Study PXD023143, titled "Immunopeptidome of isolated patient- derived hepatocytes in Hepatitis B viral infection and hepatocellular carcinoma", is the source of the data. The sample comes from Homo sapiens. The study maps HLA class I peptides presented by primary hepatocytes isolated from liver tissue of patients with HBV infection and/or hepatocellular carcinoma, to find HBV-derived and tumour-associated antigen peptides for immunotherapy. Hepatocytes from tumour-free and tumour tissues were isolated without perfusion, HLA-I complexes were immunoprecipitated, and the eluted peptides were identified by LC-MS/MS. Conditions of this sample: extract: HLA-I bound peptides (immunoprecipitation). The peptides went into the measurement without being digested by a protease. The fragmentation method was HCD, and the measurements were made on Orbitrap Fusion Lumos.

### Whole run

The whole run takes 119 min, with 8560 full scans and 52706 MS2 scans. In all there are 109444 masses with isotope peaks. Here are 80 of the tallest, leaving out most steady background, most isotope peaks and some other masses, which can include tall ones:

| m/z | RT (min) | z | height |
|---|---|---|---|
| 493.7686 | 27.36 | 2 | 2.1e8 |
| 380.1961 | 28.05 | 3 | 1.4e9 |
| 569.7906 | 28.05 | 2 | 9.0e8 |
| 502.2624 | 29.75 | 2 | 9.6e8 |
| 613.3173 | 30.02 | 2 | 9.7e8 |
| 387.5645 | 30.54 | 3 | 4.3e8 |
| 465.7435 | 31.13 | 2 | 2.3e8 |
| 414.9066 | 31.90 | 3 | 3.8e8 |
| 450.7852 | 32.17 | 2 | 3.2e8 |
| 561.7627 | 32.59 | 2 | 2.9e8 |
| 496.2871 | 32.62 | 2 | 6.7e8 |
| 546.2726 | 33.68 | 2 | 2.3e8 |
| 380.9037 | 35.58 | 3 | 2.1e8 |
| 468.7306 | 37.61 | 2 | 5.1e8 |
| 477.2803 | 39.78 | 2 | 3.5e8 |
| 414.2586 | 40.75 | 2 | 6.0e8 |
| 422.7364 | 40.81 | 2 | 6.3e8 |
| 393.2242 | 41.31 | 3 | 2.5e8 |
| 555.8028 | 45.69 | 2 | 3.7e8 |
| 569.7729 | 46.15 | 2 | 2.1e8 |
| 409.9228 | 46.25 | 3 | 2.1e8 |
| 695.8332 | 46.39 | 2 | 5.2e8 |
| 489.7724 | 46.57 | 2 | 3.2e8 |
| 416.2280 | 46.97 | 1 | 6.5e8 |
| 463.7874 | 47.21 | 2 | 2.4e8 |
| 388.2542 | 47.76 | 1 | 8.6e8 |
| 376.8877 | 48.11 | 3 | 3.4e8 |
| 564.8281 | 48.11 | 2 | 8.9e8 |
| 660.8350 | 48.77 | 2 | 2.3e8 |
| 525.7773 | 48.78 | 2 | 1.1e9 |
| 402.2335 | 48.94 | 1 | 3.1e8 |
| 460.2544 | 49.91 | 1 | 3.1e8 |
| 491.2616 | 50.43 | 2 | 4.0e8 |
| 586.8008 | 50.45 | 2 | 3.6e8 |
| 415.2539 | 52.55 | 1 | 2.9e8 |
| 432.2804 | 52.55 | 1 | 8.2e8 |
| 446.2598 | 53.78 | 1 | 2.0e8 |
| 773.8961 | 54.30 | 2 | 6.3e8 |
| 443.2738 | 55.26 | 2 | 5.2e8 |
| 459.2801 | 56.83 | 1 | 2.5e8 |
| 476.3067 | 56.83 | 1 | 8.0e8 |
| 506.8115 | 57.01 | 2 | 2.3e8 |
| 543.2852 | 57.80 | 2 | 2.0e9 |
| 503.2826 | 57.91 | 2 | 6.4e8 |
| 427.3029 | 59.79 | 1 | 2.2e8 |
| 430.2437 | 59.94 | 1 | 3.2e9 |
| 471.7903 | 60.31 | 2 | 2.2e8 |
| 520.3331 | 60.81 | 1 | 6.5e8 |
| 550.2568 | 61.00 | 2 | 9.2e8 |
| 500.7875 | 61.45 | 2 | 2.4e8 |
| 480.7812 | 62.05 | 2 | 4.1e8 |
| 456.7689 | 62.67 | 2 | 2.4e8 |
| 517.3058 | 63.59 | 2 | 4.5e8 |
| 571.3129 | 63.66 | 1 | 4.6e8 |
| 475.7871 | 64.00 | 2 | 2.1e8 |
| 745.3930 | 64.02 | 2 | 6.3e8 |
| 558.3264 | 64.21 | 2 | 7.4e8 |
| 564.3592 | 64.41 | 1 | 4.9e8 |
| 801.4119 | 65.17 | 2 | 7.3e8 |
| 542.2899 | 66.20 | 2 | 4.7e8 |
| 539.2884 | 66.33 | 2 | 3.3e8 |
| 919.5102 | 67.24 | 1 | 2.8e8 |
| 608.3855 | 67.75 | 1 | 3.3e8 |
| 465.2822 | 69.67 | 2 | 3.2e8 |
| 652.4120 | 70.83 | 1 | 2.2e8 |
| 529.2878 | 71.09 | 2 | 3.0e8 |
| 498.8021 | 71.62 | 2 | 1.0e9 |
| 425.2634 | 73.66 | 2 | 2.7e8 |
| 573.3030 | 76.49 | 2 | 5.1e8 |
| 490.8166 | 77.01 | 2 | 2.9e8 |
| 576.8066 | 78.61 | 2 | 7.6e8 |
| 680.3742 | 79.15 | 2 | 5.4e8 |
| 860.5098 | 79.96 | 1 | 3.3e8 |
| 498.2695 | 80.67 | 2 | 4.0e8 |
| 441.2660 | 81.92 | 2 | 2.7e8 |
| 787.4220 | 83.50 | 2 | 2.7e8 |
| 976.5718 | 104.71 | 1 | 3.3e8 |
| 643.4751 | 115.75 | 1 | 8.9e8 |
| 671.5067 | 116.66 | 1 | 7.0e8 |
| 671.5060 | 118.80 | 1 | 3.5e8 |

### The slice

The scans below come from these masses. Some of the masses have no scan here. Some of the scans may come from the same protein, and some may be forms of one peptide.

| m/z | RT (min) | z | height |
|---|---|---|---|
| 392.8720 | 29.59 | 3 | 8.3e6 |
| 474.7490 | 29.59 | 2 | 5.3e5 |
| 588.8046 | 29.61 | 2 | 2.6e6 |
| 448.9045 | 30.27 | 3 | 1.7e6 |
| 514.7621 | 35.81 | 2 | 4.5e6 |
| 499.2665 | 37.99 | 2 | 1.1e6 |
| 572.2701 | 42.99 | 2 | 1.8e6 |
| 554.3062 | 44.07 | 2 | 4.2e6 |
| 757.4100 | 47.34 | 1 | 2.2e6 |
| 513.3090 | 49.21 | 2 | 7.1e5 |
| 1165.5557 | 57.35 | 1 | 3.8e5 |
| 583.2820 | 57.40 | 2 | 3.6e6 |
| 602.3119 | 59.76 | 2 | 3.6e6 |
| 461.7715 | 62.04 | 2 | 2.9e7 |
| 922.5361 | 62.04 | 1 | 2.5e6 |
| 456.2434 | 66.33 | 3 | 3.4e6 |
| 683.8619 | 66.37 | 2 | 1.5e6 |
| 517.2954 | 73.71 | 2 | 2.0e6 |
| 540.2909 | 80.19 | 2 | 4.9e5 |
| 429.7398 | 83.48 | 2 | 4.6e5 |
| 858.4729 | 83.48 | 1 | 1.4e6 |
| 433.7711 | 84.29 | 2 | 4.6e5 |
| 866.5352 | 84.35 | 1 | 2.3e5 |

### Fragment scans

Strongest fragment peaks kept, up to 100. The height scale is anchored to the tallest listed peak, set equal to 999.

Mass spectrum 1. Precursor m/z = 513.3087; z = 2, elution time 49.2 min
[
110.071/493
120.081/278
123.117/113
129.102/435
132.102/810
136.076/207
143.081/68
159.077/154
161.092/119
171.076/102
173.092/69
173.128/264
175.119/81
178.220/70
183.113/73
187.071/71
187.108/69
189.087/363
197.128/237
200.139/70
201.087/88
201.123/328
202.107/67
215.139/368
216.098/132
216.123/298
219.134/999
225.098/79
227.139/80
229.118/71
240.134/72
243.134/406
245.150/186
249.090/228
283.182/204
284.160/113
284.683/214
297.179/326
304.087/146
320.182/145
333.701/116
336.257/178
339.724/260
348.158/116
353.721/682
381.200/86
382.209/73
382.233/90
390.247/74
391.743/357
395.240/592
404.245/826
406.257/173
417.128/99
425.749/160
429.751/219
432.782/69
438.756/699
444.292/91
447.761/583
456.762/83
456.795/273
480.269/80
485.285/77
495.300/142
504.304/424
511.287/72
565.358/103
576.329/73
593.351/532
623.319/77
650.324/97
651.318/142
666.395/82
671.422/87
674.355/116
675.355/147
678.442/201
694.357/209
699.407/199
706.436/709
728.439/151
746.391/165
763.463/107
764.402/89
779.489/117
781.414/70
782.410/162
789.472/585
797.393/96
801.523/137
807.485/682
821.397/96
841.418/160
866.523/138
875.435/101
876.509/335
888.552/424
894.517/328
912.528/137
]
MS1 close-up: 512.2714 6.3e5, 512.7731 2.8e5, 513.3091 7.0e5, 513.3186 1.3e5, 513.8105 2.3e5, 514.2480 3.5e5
Putative peptide: HSRVILTSI 99%
Protein: Receptor-type tyrosine-protein phosphatase F (PTPRF, P10586)
Assigned peaks: y1 = 132.10; y2 = 219.13; y3 = 320.18; y7 = 801.52; y8 = 888.55; b2 = 225.10; b3 = 381.20; b4 = 480.27; b5 = 593.35; b5++ = 297.18; b6 = 706.44; b6++ = 353.72; b7 = 807.49; b7++ = 404.25; b8 = 894.52; b8++ = 447.76; y2-H2O = 201.12; b5-NH3 = 576.33; b7-H2O = 789.47; b7-H2O++ = 395.24; b8-H2O = 876.51; b8-H2O++ = 438.76; a5 = 565.36; a6 = 678.44; a7 = 779.49; a8 = 866.52; precursor-H2O++ = 504.30; int(TS-CO) = 161.09; int(TS-H2O) = 171.08; int(TS) = 189.09; int(LT-H2O) = 197.13; int(LT) = 215.14; H immonium = 110.07

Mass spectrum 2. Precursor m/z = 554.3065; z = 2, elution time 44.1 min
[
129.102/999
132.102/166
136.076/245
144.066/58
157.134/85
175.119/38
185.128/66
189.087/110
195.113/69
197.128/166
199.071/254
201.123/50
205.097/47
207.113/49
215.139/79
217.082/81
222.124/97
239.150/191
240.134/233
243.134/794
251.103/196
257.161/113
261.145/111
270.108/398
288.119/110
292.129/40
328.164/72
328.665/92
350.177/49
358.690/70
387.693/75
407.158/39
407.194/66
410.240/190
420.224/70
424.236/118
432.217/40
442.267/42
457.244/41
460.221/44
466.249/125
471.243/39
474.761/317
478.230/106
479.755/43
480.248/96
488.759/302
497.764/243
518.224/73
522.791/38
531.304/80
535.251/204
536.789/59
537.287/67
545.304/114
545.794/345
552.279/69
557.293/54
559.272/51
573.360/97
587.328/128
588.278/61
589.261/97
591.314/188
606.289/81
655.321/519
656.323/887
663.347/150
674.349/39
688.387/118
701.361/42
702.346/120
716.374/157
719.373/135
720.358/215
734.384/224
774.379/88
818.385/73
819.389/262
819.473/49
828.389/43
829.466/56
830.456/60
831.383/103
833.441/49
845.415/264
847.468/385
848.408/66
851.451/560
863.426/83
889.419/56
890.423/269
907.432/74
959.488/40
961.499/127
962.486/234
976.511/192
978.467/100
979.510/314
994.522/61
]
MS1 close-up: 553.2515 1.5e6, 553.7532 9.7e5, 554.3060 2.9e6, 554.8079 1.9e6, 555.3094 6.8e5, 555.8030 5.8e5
Putative peptide: KQYDKALEI 99%
Protein: General transcription factor 3C polypeptide 3 (GTF3C3, Q9Y5Q9)
Assigned peaks: y1 = 132.10; y2 = 261.15; y5 = 573.36; y6 = 688.39; y7 = 851.45; y8 = 979.51; b2 = 257.16; b3 = 420.22; b4 = 535.25; b5 = 663.35; b6 = 734.38; b7 = 847.47; b7++ = 424.24; b8 = 976.51; b8++ = 488.76; y2-H2O = 243.13; y7-H2O = 833.44; y8-H2O = 961.50; y8-NH3 = 962.49; b2-H2O = 239.15; b2-NH3 = 240.13; b4-NH3 = 518.22; b6-H2O = 716.37; b6-H2O++ = 358.69; b8-NH3 = 959.49; b8-H2O++ = 479.76; b8-NH3++ = 480.25; a7 = 819.47; precursor-H2O++ = 545.30; precursor-NH3++ = 545.79; int(QYD) = 407.16; int(YDK) = 407.19; int(KALE) = 442.27; int(YDKA) = 478.23; Y immonium = 136.08

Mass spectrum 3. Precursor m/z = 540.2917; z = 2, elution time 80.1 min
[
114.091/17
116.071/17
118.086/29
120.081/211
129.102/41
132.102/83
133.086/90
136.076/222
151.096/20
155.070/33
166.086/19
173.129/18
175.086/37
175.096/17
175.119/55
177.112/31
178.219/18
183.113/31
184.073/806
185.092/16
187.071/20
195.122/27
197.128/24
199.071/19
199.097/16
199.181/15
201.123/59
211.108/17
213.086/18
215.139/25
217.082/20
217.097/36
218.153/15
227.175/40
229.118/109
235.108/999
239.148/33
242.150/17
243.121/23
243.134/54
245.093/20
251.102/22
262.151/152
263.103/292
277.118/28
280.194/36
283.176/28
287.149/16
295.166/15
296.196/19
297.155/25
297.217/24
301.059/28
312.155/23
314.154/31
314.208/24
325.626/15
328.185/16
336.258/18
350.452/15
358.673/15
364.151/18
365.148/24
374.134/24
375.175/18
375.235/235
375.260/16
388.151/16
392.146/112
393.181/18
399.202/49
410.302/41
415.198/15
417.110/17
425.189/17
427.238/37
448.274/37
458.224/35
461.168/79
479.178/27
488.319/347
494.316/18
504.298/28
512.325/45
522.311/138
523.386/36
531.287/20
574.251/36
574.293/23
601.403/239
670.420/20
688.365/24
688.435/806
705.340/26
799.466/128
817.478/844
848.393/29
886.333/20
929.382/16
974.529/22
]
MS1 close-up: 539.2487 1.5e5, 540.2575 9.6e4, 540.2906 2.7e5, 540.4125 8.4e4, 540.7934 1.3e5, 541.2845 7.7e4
Putative peptide: DFESLLLSR 99%
Protein: Probable ATP-dependent RNA helicase DDX20 (DDX20, Q9UHI6)
Assigned peaks: y1 = 175.12; y2 = 262.15; y3 = 375.24; y4 = 488.32; y5 = 601.40; y6 = 688.44; y7 = 817.48; b2 = 263.10; b3 = 392.15; b4 = 479.18; b6 = 705.34; y6-H2O = 670.42; y7-H2O = 799.47; b2-H2O = 245.09; b3-H2O = 374.13; b4-H2O = 461.17; b5-H2O = 574.25; a2 = 235.11; a3 = 364.15; precursor-H2O++ = 531.29; int(SL-CO) = 173.13; int(SL-H2O) = 183.11; int(ES-H2O) = 199.07; int(LL-CO) = 199.18; int(SL) = 201.12; int(ES) = 217.08; int(LL) = 227.18; int(FE) = 277.12; int(SLL-H2O) = 296.20; int(SLL) = 314.21; F immonium = 120.08

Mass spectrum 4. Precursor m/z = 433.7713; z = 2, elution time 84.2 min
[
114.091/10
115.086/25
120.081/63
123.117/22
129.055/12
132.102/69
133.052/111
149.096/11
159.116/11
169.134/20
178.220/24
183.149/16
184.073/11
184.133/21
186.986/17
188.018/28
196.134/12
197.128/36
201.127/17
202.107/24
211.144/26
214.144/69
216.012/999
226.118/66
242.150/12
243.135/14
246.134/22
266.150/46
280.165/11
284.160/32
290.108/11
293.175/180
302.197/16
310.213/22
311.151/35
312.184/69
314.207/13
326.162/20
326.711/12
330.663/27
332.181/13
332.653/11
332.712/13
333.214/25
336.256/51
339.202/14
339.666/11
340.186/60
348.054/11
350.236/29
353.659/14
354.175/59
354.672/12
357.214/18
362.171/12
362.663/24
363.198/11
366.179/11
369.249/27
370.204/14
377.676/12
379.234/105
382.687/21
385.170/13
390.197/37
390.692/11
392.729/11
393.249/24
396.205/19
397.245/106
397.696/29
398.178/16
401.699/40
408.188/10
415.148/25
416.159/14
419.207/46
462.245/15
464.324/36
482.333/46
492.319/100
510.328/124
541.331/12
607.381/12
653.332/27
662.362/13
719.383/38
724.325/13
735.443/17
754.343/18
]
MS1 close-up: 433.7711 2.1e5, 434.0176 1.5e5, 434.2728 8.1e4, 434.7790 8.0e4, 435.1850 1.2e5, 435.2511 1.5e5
Putative peptide: LPVSLPQI 99%
Protein: Probable ATP-dependent RNA helicase DDX20 (DDX20, Q9UHI6)
Assigned peaks: y1 = 132.10; y3 = 357.21; b2 = 211.14; b3 = 310.21; b4 = 397.25; b5 = 510.33; b6 = 607.38; b7 = 735.44; y1-H2O = 114.09; y2-H2O = 242.15; y2-NH3 = 243.14; y3-H2O = 339.20; y3-NH3 = 340.19; b4-H2O = 379.23; b5-H2O = 492.32; a2 = 183.15; a4 = 369.25; a5 = 482.33

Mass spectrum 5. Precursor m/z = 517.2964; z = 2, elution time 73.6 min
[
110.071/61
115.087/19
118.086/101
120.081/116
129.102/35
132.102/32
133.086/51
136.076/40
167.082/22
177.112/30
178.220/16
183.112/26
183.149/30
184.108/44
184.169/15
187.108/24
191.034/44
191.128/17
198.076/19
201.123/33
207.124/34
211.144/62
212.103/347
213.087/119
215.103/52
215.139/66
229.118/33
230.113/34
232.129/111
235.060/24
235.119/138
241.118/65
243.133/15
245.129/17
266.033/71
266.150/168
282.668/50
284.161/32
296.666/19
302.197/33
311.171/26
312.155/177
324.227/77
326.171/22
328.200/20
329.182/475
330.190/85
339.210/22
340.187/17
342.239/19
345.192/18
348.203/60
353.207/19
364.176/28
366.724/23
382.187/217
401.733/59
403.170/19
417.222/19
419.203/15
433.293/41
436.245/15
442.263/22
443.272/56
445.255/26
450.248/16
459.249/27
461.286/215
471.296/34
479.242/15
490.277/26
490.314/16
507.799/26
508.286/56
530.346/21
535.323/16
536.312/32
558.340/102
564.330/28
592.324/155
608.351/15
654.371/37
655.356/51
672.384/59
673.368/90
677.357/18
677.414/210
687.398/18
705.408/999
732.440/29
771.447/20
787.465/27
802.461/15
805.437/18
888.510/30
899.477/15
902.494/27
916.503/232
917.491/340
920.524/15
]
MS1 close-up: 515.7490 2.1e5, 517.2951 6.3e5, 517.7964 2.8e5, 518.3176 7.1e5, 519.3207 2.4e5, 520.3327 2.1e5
Putative peptide: FPHPLLPNV 99%
Protein: UDP-glucuronosyltransferase 2B4 (UGT2B4, P06133)
Assigned peaks: y1 = 118.09; y2 = 232.13; y3 = 329.18; y4 = 442.26; b2 = 245.13; b3 = 382.19; b4 = 479.24; b5 = 592.32; b5++ = 296.67; b6 = 705.41; b6++ = 353.21; b7 = 802.46; b7++ = 401.73; b8 = 916.50; y2-NH3 = 215.10; y3-H2O = 311.17; y3-NH3 = 312.16; b3-H2O = 364.18; b6-H2O = 687.40; b8-NH3 = 899.48; a5 = 564.33; a6 = 677.41; a8 = 888.51; precursor-H2O++ = 508.29; int(PL-CO) = 183.15; int(PN-CO) = 184.11; int(PH-CO) = 207.12; int(PL) = 211.14; int(PN) = 212.10; int(PH) = 235.12; int(PLL) = 324.23; int(HPL) = 348.20; int(PHPL) = 445.26; int(HPLL) = 461.29; int(PLLPN) = 535.32; int(PHPLL) = 558.34; H immonium = 110.07; F immonium = 120.08

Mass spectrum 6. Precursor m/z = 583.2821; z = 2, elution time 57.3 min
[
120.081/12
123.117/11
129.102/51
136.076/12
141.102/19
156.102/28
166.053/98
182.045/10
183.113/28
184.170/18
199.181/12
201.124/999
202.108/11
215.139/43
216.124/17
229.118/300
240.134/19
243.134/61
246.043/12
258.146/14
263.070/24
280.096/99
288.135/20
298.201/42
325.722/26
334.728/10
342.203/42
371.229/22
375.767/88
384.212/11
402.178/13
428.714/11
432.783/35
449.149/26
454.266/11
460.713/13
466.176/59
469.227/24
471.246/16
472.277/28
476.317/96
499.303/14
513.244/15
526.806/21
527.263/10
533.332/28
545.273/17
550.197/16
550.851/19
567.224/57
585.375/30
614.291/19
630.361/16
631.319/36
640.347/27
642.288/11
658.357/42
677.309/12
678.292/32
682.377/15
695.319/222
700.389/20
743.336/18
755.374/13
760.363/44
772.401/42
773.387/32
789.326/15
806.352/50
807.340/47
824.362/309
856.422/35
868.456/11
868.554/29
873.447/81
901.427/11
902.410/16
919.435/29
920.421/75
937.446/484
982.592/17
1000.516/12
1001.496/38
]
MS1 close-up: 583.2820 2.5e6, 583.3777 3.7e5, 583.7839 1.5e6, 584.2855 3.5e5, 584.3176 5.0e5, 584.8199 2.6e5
Putative peptide: DILEKTWNM(+15.99) 99%
Protein: Threonine synthase-like 1 (THNSL1, Q8IYQ7)
Assigned peaks: y1 = 166.05; y2 = 280.10; y3 = 466.18; y4 = 567.22; y5 = 695.32; y6 = 824.36; y7 = 937.45; y7++ = 469.23; b2 = 229.12; b3 = 342.20; b4 = 471.25; b6 = 700.39; b8 = 1000.52; y2-NH3 = 263.07; y3-CH4SO = 402.18; y3-NH3 = 449.15; y4-NH3 = 550.20; y5-CH4SO = 631.32; y5-H2O = 677.31; y5-NH3 = 678.29; y6-CH4SO = 760.36; y6-H2O = 806.35; y6-NH3 = 807.34; y7-CH4SO = 873.45; y7-H2O = 919.44; y7-NH3 = 920.42; y7-NH3++ = 460.71; b6-H2O = 682.38; b7-H2O = 868.46; a2 = 201.12; int(LE-CO) = 215.14; int(EK-H2O) = 240.13; int(LE) = 243.13; int(EK) = 258.15; int(TW) = 288.14; int(LEK) = 371.23; int(LEKT) = 472.28; int(EKTW) = 545.27

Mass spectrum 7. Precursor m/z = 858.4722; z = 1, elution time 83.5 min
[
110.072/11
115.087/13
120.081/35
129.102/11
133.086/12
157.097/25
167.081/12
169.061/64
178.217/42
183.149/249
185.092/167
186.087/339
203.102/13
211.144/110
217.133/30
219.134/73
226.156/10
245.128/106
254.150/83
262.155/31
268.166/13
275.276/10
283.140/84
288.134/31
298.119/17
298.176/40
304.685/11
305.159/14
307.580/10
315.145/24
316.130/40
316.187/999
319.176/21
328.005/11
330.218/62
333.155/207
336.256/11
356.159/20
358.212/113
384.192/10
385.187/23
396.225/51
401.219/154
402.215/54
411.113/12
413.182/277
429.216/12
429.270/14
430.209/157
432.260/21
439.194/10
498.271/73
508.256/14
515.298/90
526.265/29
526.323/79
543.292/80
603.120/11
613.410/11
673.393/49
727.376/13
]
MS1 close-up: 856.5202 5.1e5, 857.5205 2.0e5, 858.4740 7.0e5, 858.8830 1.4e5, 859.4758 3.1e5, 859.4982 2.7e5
Putative peptide: GQFPIPSI 99%
Protein: Leukocyte immunoglobulin-like receptor subfamily B member 1 (LILRB1, Q8NHL6) (or a close relative)
Assigned peaks: y2 = 219.13; y3 = 316.19; y4 = 429.27; y5 = 526.32; y6 = 673.39; b2 = 186.09; b3 = 333.16; b4 = 430.21; b5 = 543.29; b7 = 727.38; y3-H2O = 298.18; b4-NH3 = 413.18; b5-NH3 = 526.27; a3 = 305.16; a4 = 402.22; a5 = 515.30; int(PS-CO) = 157.10; int(PS-H2O) = 167.08; int(PI-CO) = 183.15; int(PS) = 185.09; int(PI) = 211.14; int(FP-CO) = 217.13; int(FP) = 245.13; int(FPI) = 358.21; F immonium = 120.08

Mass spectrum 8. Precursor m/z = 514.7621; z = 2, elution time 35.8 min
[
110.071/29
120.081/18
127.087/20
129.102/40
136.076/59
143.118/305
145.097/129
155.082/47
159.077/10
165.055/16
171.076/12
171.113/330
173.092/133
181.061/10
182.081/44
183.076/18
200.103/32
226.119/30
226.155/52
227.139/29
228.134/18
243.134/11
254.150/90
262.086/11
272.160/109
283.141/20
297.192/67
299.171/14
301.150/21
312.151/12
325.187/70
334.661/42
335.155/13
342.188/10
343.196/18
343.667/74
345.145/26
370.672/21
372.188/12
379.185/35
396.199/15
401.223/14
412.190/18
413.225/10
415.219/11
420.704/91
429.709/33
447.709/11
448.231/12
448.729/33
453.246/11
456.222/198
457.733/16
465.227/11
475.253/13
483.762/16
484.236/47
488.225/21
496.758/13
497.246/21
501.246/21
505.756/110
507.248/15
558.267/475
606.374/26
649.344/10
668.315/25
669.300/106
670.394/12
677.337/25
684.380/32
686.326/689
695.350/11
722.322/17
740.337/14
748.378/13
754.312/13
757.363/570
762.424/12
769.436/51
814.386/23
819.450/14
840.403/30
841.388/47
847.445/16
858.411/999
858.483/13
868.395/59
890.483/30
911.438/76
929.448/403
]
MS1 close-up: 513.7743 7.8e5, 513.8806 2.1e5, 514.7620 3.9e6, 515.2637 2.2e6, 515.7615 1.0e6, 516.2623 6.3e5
Putative peptide: VATAQGRYY 99%
Protein: Lysosomal alpha-mannosidase (MAN2B1, O00754)
Assigned peaks: y1 = 182.08; y2 = 345.15; y3 = 501.25; y4 = 558.27; y5 = 686.33; y5++ = 343.67; y6 = 757.36; y6++ = 379.19; y7 = 858.41; y7++ = 429.71; y8 = 929.45; y8++ = 465.23; b2 = 171.11; b3 = 272.16; b4 = 343.20; b7 = 684.38; b8 = 847.45; y5-NH3 = 669.30; y5-NH3++ = 335.16; y6-NH3 = 740.34; y6-NH3++ = 370.67; y7-H2O = 840.40; y7-NH3 = 841.39; y7-H2O++ = 420.70; y8-H2O = 911.44; y8-H2O++ = 456.22; b3-H2O = 254.15; b4-H2O = 325.19; b5-H2O = 453.25; b8-H2O++ = 415.22; a2 = 143.12; a8 = 819.45; precursor-H2O++ = 505.76; int(AT-CO) = 145.10; int(AT-H2O) = 155.08; int(AT) = 173.09; int(AQ) = 200.10; int(TAQ-H2O) = 283.14; int(TAQ) = 301.15; int(QGR) = 342.19; int(ATAQ) = 372.19; int(AQGR) = 413.23; Y immonium = 136.08

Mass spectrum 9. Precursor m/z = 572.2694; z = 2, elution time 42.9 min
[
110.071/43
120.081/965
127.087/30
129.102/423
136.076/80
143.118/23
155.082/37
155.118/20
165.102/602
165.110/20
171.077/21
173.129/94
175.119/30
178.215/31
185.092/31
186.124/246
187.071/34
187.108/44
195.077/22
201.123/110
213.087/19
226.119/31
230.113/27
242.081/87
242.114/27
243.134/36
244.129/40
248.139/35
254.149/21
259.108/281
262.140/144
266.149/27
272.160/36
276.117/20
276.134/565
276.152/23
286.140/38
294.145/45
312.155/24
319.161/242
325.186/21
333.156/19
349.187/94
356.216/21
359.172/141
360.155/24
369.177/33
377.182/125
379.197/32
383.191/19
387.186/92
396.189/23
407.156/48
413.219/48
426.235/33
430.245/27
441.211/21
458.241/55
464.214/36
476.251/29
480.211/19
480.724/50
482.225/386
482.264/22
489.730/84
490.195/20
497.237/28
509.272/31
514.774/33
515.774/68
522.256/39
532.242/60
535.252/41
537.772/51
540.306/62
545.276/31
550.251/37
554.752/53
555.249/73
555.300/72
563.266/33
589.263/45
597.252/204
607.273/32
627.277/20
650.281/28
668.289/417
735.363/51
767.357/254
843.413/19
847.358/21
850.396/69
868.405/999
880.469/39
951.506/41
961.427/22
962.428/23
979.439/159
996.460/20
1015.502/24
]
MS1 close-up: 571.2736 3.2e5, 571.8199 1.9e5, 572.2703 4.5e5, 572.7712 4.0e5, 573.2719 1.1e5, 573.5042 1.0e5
Putative peptide: no peptide assigned

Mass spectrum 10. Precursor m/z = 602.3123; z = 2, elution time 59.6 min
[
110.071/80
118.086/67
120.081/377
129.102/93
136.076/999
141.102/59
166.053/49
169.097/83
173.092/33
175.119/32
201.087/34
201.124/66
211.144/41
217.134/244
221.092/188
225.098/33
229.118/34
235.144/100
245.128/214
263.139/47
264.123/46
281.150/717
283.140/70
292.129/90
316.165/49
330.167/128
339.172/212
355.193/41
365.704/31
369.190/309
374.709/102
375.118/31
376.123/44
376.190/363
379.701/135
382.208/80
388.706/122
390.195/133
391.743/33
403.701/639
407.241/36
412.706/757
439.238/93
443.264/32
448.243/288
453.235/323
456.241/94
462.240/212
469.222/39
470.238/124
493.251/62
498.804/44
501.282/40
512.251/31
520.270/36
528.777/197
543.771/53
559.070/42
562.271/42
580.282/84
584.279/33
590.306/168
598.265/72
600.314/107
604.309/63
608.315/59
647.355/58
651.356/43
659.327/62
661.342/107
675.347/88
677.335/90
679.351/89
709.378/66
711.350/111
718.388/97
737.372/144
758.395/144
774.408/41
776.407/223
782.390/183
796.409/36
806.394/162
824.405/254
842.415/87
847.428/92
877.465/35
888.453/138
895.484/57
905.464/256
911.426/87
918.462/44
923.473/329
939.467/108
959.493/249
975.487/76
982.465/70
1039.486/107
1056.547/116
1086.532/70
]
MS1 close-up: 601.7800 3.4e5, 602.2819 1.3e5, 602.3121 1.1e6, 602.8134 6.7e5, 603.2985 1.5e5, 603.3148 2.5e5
Putative peptide: FPANVAHSVYV 99%
Protein: PRELI domain-containing protein 1, mitochondrial (PRELID1, Q9Y255)
Assigned peaks: y1 = 118.09; y2 = 281.15; y5 = 604.31; y6 = 675.35; y7 = 774.41; y8 = 888.45; y9 = 959.49; y10 = 1056.55; y10++ = 528.78; b2 = 245.13; b3 = 316.17; b6 = 600.31; b7 = 737.37; b7++ = 369.19; b8 = 824.41; b8++ = 412.71; b9 = 923.47; b9++ = 462.24; b10 = 1086.53; b10++ = 543.77; y2-H2O = 263.14; b5-NH3 = 512.25; b8-H2O = 806.39; b8-H2O++ = 403.70; b9-H2O = 905.46; b9-H2O++ = 453.24; a2 = 217.13; a7 = 709.38; a8 = 796.41; a9 = 895.48; int(PA-CO) = 141.10; int(PA) = 169.10; int(HS) = 225.10; int(PAN) = 283.14; int(PANV) = 382.21; int(PANVAH) = 590.31; H immonium = 110.07; F immonium = 120.08; Y immonium = 136.08

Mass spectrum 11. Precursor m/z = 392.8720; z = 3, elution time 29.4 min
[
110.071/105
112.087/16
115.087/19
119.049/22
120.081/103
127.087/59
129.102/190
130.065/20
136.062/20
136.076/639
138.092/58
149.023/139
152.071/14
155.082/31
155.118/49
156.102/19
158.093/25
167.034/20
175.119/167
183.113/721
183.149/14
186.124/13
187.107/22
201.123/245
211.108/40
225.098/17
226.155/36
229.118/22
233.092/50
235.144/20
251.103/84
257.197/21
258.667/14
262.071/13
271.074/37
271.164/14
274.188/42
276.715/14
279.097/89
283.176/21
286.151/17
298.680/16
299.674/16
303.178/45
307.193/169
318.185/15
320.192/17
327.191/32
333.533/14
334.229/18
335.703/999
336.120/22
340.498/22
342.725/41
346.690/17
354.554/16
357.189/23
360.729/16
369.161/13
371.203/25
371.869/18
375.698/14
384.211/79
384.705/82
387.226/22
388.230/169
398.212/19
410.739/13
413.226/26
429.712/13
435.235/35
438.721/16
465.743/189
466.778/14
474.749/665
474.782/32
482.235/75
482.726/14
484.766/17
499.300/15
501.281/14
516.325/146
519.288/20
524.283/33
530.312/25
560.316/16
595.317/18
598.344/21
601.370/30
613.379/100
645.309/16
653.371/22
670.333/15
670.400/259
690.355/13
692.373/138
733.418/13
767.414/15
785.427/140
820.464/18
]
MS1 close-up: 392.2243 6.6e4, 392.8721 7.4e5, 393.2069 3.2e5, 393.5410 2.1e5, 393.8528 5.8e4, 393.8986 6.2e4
Putative peptide: EVYDGPKNVR 99%
Protein: Pericentriolar material 1 protein (PCM1, Q15154)
Assigned peaks: y1 = 175.12; y2 = 274.19; y3 = 388.23; y4 = 516.33; y4++ = 258.67; y5 = 613.38; y5++ = 307.19; y6 = 670.40; y6++ = 335.70; y7 = 785.43; y8++ = 474.75; y9++ = 524.28; b2 = 229.12; y1-NH3 = 158.09; y3-NH3 = 371.20; y4-NH3 = 499.30; y5-NH3++ = 298.68; y6-NH3 = 653.37; y6-NH3++ = 327.19; y7-H2O = 767.41; y7-H2O++ = 384.21; y7-NH3++ = 384.71; y8-H2O++ = 465.74; b2-H2O = 211.11; a2 = 201.12; int(GP-CO) = 127.09; int(GP) = 155.08; int(PK) = 226.16; int(YD-CO) = 251.10; int(YD) = 279.10; int(GPK) = 283.18; int(YDG) = 336.12; R-NH3 immonium = 112.09; Y immonium = 136.08

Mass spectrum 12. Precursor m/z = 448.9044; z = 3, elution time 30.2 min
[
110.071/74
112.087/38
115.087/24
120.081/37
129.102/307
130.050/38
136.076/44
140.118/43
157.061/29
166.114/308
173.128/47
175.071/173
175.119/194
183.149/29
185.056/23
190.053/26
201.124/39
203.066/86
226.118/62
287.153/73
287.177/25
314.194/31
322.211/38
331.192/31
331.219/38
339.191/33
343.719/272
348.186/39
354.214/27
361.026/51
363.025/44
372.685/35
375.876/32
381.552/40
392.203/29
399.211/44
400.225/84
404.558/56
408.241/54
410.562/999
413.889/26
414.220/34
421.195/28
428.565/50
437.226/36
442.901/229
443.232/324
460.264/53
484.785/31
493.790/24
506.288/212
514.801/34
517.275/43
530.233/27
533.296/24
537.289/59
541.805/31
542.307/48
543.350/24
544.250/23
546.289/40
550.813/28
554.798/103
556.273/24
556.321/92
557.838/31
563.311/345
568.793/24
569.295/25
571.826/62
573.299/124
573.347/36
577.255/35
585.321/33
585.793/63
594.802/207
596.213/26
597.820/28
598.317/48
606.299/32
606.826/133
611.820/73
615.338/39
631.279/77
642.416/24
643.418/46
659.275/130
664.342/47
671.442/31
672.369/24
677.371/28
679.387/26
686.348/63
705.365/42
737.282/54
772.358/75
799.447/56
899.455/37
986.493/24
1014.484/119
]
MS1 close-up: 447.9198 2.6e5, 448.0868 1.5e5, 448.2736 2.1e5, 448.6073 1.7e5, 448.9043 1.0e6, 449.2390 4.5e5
Putative peptide: DSNGREILERR 99%
Protein: Lysosomal alpha-mannosidase (MAN2B1, O00754)
Assigned peaks: y1 = 175.12; y2 = 331.22; y2++ = 166.11; y3 = 460.26; y4 = 573.35; y4++ = 287.18; y5++ = 343.72; y6++ = 408.24; y8++ = 514.80; y9++ = 571.83; y9+++ = 381.55; y10++ = 615.34; y10+++ = 410.56; b2 = 203.07; b5 = 530.23; b6 = 659.28; b7 = 772.36; b9 = 1014.48; b10++ = 585.79; y2-NH3 = 314.19; y4-NH3 = 556.32; y8-NH3++ = 506.29; y9-NH3++ = 563.31; y10-NH3++ = 606.83; b2-H2O = 185.06; a2 = 175.07; a6 = 631.28; a9 = 986.49; precursor-H2O+++ = 442.90; R-NH3 immonium = 112.09; precursor-H2O+++ iso1 = 443.23

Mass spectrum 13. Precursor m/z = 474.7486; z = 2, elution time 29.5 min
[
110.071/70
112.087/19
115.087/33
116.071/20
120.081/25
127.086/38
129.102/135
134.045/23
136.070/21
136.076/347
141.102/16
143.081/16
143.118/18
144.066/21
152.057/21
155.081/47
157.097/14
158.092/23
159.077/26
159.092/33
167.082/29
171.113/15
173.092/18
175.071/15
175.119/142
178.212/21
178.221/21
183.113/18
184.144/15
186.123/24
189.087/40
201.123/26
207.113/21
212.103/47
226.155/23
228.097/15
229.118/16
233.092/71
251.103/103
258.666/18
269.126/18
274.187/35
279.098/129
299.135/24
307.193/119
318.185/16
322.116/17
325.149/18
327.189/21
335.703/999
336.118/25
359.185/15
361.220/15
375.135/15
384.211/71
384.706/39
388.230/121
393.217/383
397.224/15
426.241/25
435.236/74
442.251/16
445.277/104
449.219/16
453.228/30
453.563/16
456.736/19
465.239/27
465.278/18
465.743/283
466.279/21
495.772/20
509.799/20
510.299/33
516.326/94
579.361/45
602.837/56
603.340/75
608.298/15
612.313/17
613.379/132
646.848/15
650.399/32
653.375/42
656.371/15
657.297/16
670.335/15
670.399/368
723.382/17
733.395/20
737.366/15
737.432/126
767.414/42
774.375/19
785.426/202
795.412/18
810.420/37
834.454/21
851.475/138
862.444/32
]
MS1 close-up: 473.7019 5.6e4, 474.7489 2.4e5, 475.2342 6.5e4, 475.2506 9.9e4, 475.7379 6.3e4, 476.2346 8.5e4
Relative to scan 11, this peptide measures about 228.11 Da lighter. Shared peaks include scan 11's y3, y4, y4++, y5, y5++, y6, y6++ and y7.
Putative peptide: YDGPKNVR 99%
Protein: Pericentriolar material 1 protein (PCM1, Q15154)
Assigned peaks: y1 = 175.12; y2 = 274.19; y3 = 388.23; y4 = 516.33; y4++ = 258.67; y5 = 613.38; y5++ = 307.19; y6 = 670.40; y6++ = 335.70; y7 = 785.43; y7++ = 393.22; b2 = 279.10; b3 = 336.12; b7 = 774.38; y1-NH3 = 158.09; y6-NH3 = 653.38; y6-NH3++ = 327.19; y7-H2O = 767.41; y7-H2O++ = 384.21; y7-NH3++ = 384.71; b6-H2O = 657.30; a2 = 251.10; precursor-H2O++ = 465.74; int(GP-CO) = 127.09; int(GP) = 155.08; int(PK) = 226.16; R-NH3 immonium = 112.09; Y immonium = 136.08

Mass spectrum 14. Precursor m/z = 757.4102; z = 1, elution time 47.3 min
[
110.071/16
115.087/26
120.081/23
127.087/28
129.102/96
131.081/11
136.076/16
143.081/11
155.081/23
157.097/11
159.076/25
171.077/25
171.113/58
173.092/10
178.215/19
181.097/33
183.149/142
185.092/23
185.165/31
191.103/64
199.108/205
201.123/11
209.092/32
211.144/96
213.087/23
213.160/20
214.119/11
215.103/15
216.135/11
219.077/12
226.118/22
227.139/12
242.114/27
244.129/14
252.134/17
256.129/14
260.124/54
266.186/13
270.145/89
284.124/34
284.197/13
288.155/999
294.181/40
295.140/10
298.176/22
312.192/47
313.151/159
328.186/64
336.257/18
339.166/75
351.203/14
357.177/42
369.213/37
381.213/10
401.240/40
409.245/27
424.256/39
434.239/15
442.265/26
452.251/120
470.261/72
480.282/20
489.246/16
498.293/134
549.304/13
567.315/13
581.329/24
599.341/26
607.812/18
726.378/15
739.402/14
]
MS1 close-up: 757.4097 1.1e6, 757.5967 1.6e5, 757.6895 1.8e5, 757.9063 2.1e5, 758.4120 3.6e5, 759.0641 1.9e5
Putative peptide: SATPLPTA 98%
Protein: Interferon regulatory factor 2-binding protein 2 (IRF2BP2, Q7Z5L9)
Assigned peaks: y2 = 191.10; y3 = 288.16; y4 = 401.24; y5 = 498.29; y6 = 599.34; b2 = 159.08; b3 = 260.12; b4 = 357.18; b5 = 470.26; b6 = 567.32; y2-H2O = 173.09; y3-H2O = 270.15; y5-H2O = 480.28; y6-H2O = 581.33; b4-H2O = 339.17; b5-H2O = 452.25; b6-H2O = 549.30; a2 = 131.08; a5 = 442.27; precursor-H2O = 739.40; int(TP-CO) = 171.11; int(TP-H2O) = 181.10; int(PL-CO) = 183.15; int(TP) = 199.11; int(PL) = 211.14; int(TPL-H2O) = 294.18; int(TPL) = 312.19; int(TPLP) = 409.25

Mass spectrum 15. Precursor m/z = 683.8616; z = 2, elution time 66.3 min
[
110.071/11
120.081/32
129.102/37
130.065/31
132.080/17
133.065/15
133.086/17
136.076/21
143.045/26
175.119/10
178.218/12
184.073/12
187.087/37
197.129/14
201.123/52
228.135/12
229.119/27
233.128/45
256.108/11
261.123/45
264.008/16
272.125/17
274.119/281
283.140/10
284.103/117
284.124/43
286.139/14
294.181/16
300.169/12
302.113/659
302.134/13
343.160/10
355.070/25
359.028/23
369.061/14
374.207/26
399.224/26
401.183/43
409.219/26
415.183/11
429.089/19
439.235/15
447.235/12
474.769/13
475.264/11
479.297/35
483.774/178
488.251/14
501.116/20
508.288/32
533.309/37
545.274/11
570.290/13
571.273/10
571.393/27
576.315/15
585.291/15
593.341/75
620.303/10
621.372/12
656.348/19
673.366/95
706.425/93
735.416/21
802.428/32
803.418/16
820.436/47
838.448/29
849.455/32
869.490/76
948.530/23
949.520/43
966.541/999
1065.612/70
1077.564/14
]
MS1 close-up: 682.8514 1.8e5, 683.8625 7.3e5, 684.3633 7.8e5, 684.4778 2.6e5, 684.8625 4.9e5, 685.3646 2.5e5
Putative peptide: DWVPYINGKFK 99%
Protein: Cytochrome b-c1 complex subunit 10 (UQCR11, O14957)
Assigned peaks: y2 = 294.18; y4 = 479.30; y5 = 593.34; y6 = 706.43; y7 = 869.49; y8 = 966.54; y8++ = 483.77; y9 = 1065.61; y9++ = 533.31; b2 = 302.11; b3 = 401.18; y1-H2O = 129.10; y5-NH3 = 576.32; y8-NH3 = 949.52; y8-NH3++ = 475.26; b2-H2O = 284.10; a2 = 274.12; int(VP) = 197.13; int(IN) = 228.14; int(PY-CO) = 233.13; int(PY) = 261.12; int(NGK) = 300.17; int(PYI) = 374.21; int(NGKF) = 447.24; int(PYIN) = 488.25; int(PYING) = 545.27; int(PYINGK) = 673.37; F immonium = 120.08; Y immonium = 136.08

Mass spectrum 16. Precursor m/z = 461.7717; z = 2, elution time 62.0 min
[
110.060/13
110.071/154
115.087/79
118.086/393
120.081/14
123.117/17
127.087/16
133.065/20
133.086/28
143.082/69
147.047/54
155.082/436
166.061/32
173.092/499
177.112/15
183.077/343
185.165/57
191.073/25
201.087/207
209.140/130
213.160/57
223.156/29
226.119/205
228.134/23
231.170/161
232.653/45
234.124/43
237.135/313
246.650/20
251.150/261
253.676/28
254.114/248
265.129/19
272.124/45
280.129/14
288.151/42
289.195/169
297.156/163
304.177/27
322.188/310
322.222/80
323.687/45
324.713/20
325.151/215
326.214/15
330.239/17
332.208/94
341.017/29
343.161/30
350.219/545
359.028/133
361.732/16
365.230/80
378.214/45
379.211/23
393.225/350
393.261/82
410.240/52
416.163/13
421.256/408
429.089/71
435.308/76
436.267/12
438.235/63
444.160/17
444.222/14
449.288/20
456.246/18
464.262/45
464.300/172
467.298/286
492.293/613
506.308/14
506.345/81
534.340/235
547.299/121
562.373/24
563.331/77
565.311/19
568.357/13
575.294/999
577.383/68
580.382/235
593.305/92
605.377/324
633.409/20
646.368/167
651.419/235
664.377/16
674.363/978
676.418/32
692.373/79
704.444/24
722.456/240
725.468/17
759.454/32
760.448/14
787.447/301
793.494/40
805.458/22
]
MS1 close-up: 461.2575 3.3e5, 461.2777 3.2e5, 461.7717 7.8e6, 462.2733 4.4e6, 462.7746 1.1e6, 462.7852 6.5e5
Putative peptide: EAAAIHVLV 99%
Protein: Folylpolyglutamate synthase, mitochondrial (FPGS, Q05932)
Assigned peaks: y1 = 118.09; y2 = 231.17; y3 = 330.24; y4 = 467.30; y5 = 580.38; y6 = 651.42; y6++ = 326.21; y7 = 722.46; y7++ = 361.73; y8 = 793.49; b2 = 201.09; b3 = 272.12; b4 = 343.16; b5 = 456.25; b6 = 593.31; b6++ = 297.16; b7 = 692.37; b8 = 805.46; y2-H2O = 213.16; y4-H2O = 449.29; b2-H2O = 183.08; b3-H2O = 254.11; b4-H2O = 325.15; b5-H2O = 438.24; b6-H2O = 575.29; b6-H2O++ = 288.15; b7-H2O = 674.36; b8-H2O = 787.45; a2 = 173.09; a6 = 565.31; a7 = 664.38; int(AA-CO) = 115.09; int(AA) = 143.08; int(HV-CO) = 209.14; int(IH-CO) = 223.16; int(HV) = 237.14; int(IH) = 251.15; int(AIH) = 322.19; int(IHV) = 350.22; int(AAIH) = 393.23; int(AIHV) = 421.26; H immonium = 110.07

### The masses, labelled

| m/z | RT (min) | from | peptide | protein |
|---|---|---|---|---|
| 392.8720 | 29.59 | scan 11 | EVYDGPKNVR | PCM1 |
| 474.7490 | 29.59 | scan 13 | YDGPKNVR | PCM1 |
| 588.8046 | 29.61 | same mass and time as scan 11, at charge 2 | EVYDGPKNVR | PCM1 |
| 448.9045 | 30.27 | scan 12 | DSNGREILERR | MAN2B1 |
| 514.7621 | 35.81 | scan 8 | VATAQGRYY | MAN2B1 |
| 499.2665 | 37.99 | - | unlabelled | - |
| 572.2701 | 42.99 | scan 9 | unlabelled | - |
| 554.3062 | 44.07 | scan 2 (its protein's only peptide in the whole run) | KQYDKALEI | GTF3C3 (rests on one peptide) |
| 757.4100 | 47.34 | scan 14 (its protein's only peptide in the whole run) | SATPLPTA | IRF2BP2 (rests on one peptide) |
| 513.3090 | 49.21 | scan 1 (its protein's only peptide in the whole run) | HSRVILTSI | PTPRF (rests on one peptide) |
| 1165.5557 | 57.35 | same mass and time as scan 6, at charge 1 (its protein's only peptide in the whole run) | DILEKTWNM(+15.99) | THNSL1 (rests on one peptide) |
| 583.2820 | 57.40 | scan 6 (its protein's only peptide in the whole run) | DILEKTWNM(+15.99) | THNSL1 (rests on one peptide) |
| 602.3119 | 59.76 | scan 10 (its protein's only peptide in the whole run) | FPANVAHSVYV | PRELID1 (rests on one peptide) |
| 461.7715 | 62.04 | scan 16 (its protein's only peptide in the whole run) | EAAAIHVLV | FPGS (rests on one peptide) |
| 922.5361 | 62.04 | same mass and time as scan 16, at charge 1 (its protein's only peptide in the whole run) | EAAAIHVLV | FPGS (rests on one peptide) |
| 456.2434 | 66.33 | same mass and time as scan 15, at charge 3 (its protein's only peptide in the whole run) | DWVPYINGKFK | UQCR11 (rests on one peptide) |
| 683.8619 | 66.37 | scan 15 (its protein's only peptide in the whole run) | DWVPYINGKFK | UQCR11 (rests on one peptide) |
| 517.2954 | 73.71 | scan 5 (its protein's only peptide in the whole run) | FPHPLLPNV | UGT2B4 (rests on one peptide) |
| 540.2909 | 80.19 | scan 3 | DFESLLLSR | DDX20 |
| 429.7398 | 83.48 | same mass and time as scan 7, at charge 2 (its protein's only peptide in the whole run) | GQFPIPSI | LILRB1 (or a close relative) (rests on one peptide) |
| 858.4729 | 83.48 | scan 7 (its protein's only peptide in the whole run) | GQFPIPSI | LILRB1 (or a close relative) (rests on one peptide) |
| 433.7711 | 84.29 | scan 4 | LPVSLPQI | DDX20 |
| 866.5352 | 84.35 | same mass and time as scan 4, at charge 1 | LPVSLPQI | DDX20 |

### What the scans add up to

- Scans 3 and 4: 2 peptides of Probable ATP-dependent RNA helicase DDX20 (DDX20, Q9UHI6). These scans cover residues 63-71 and 568-575 of its 824 residues.
- Scans 8 and 12: 2 peptides of Lysosomal alpha-mannosidase (MAN2B1, O00754). These scans cover residues 299-307 and 746-756 of its 1011 residues.
- Scans 11 and 13: 2 peptides of Pericentriolar material 1 protein (PCM1, Q15154). These scans cover residues 1755-1764 of its 2024 residues.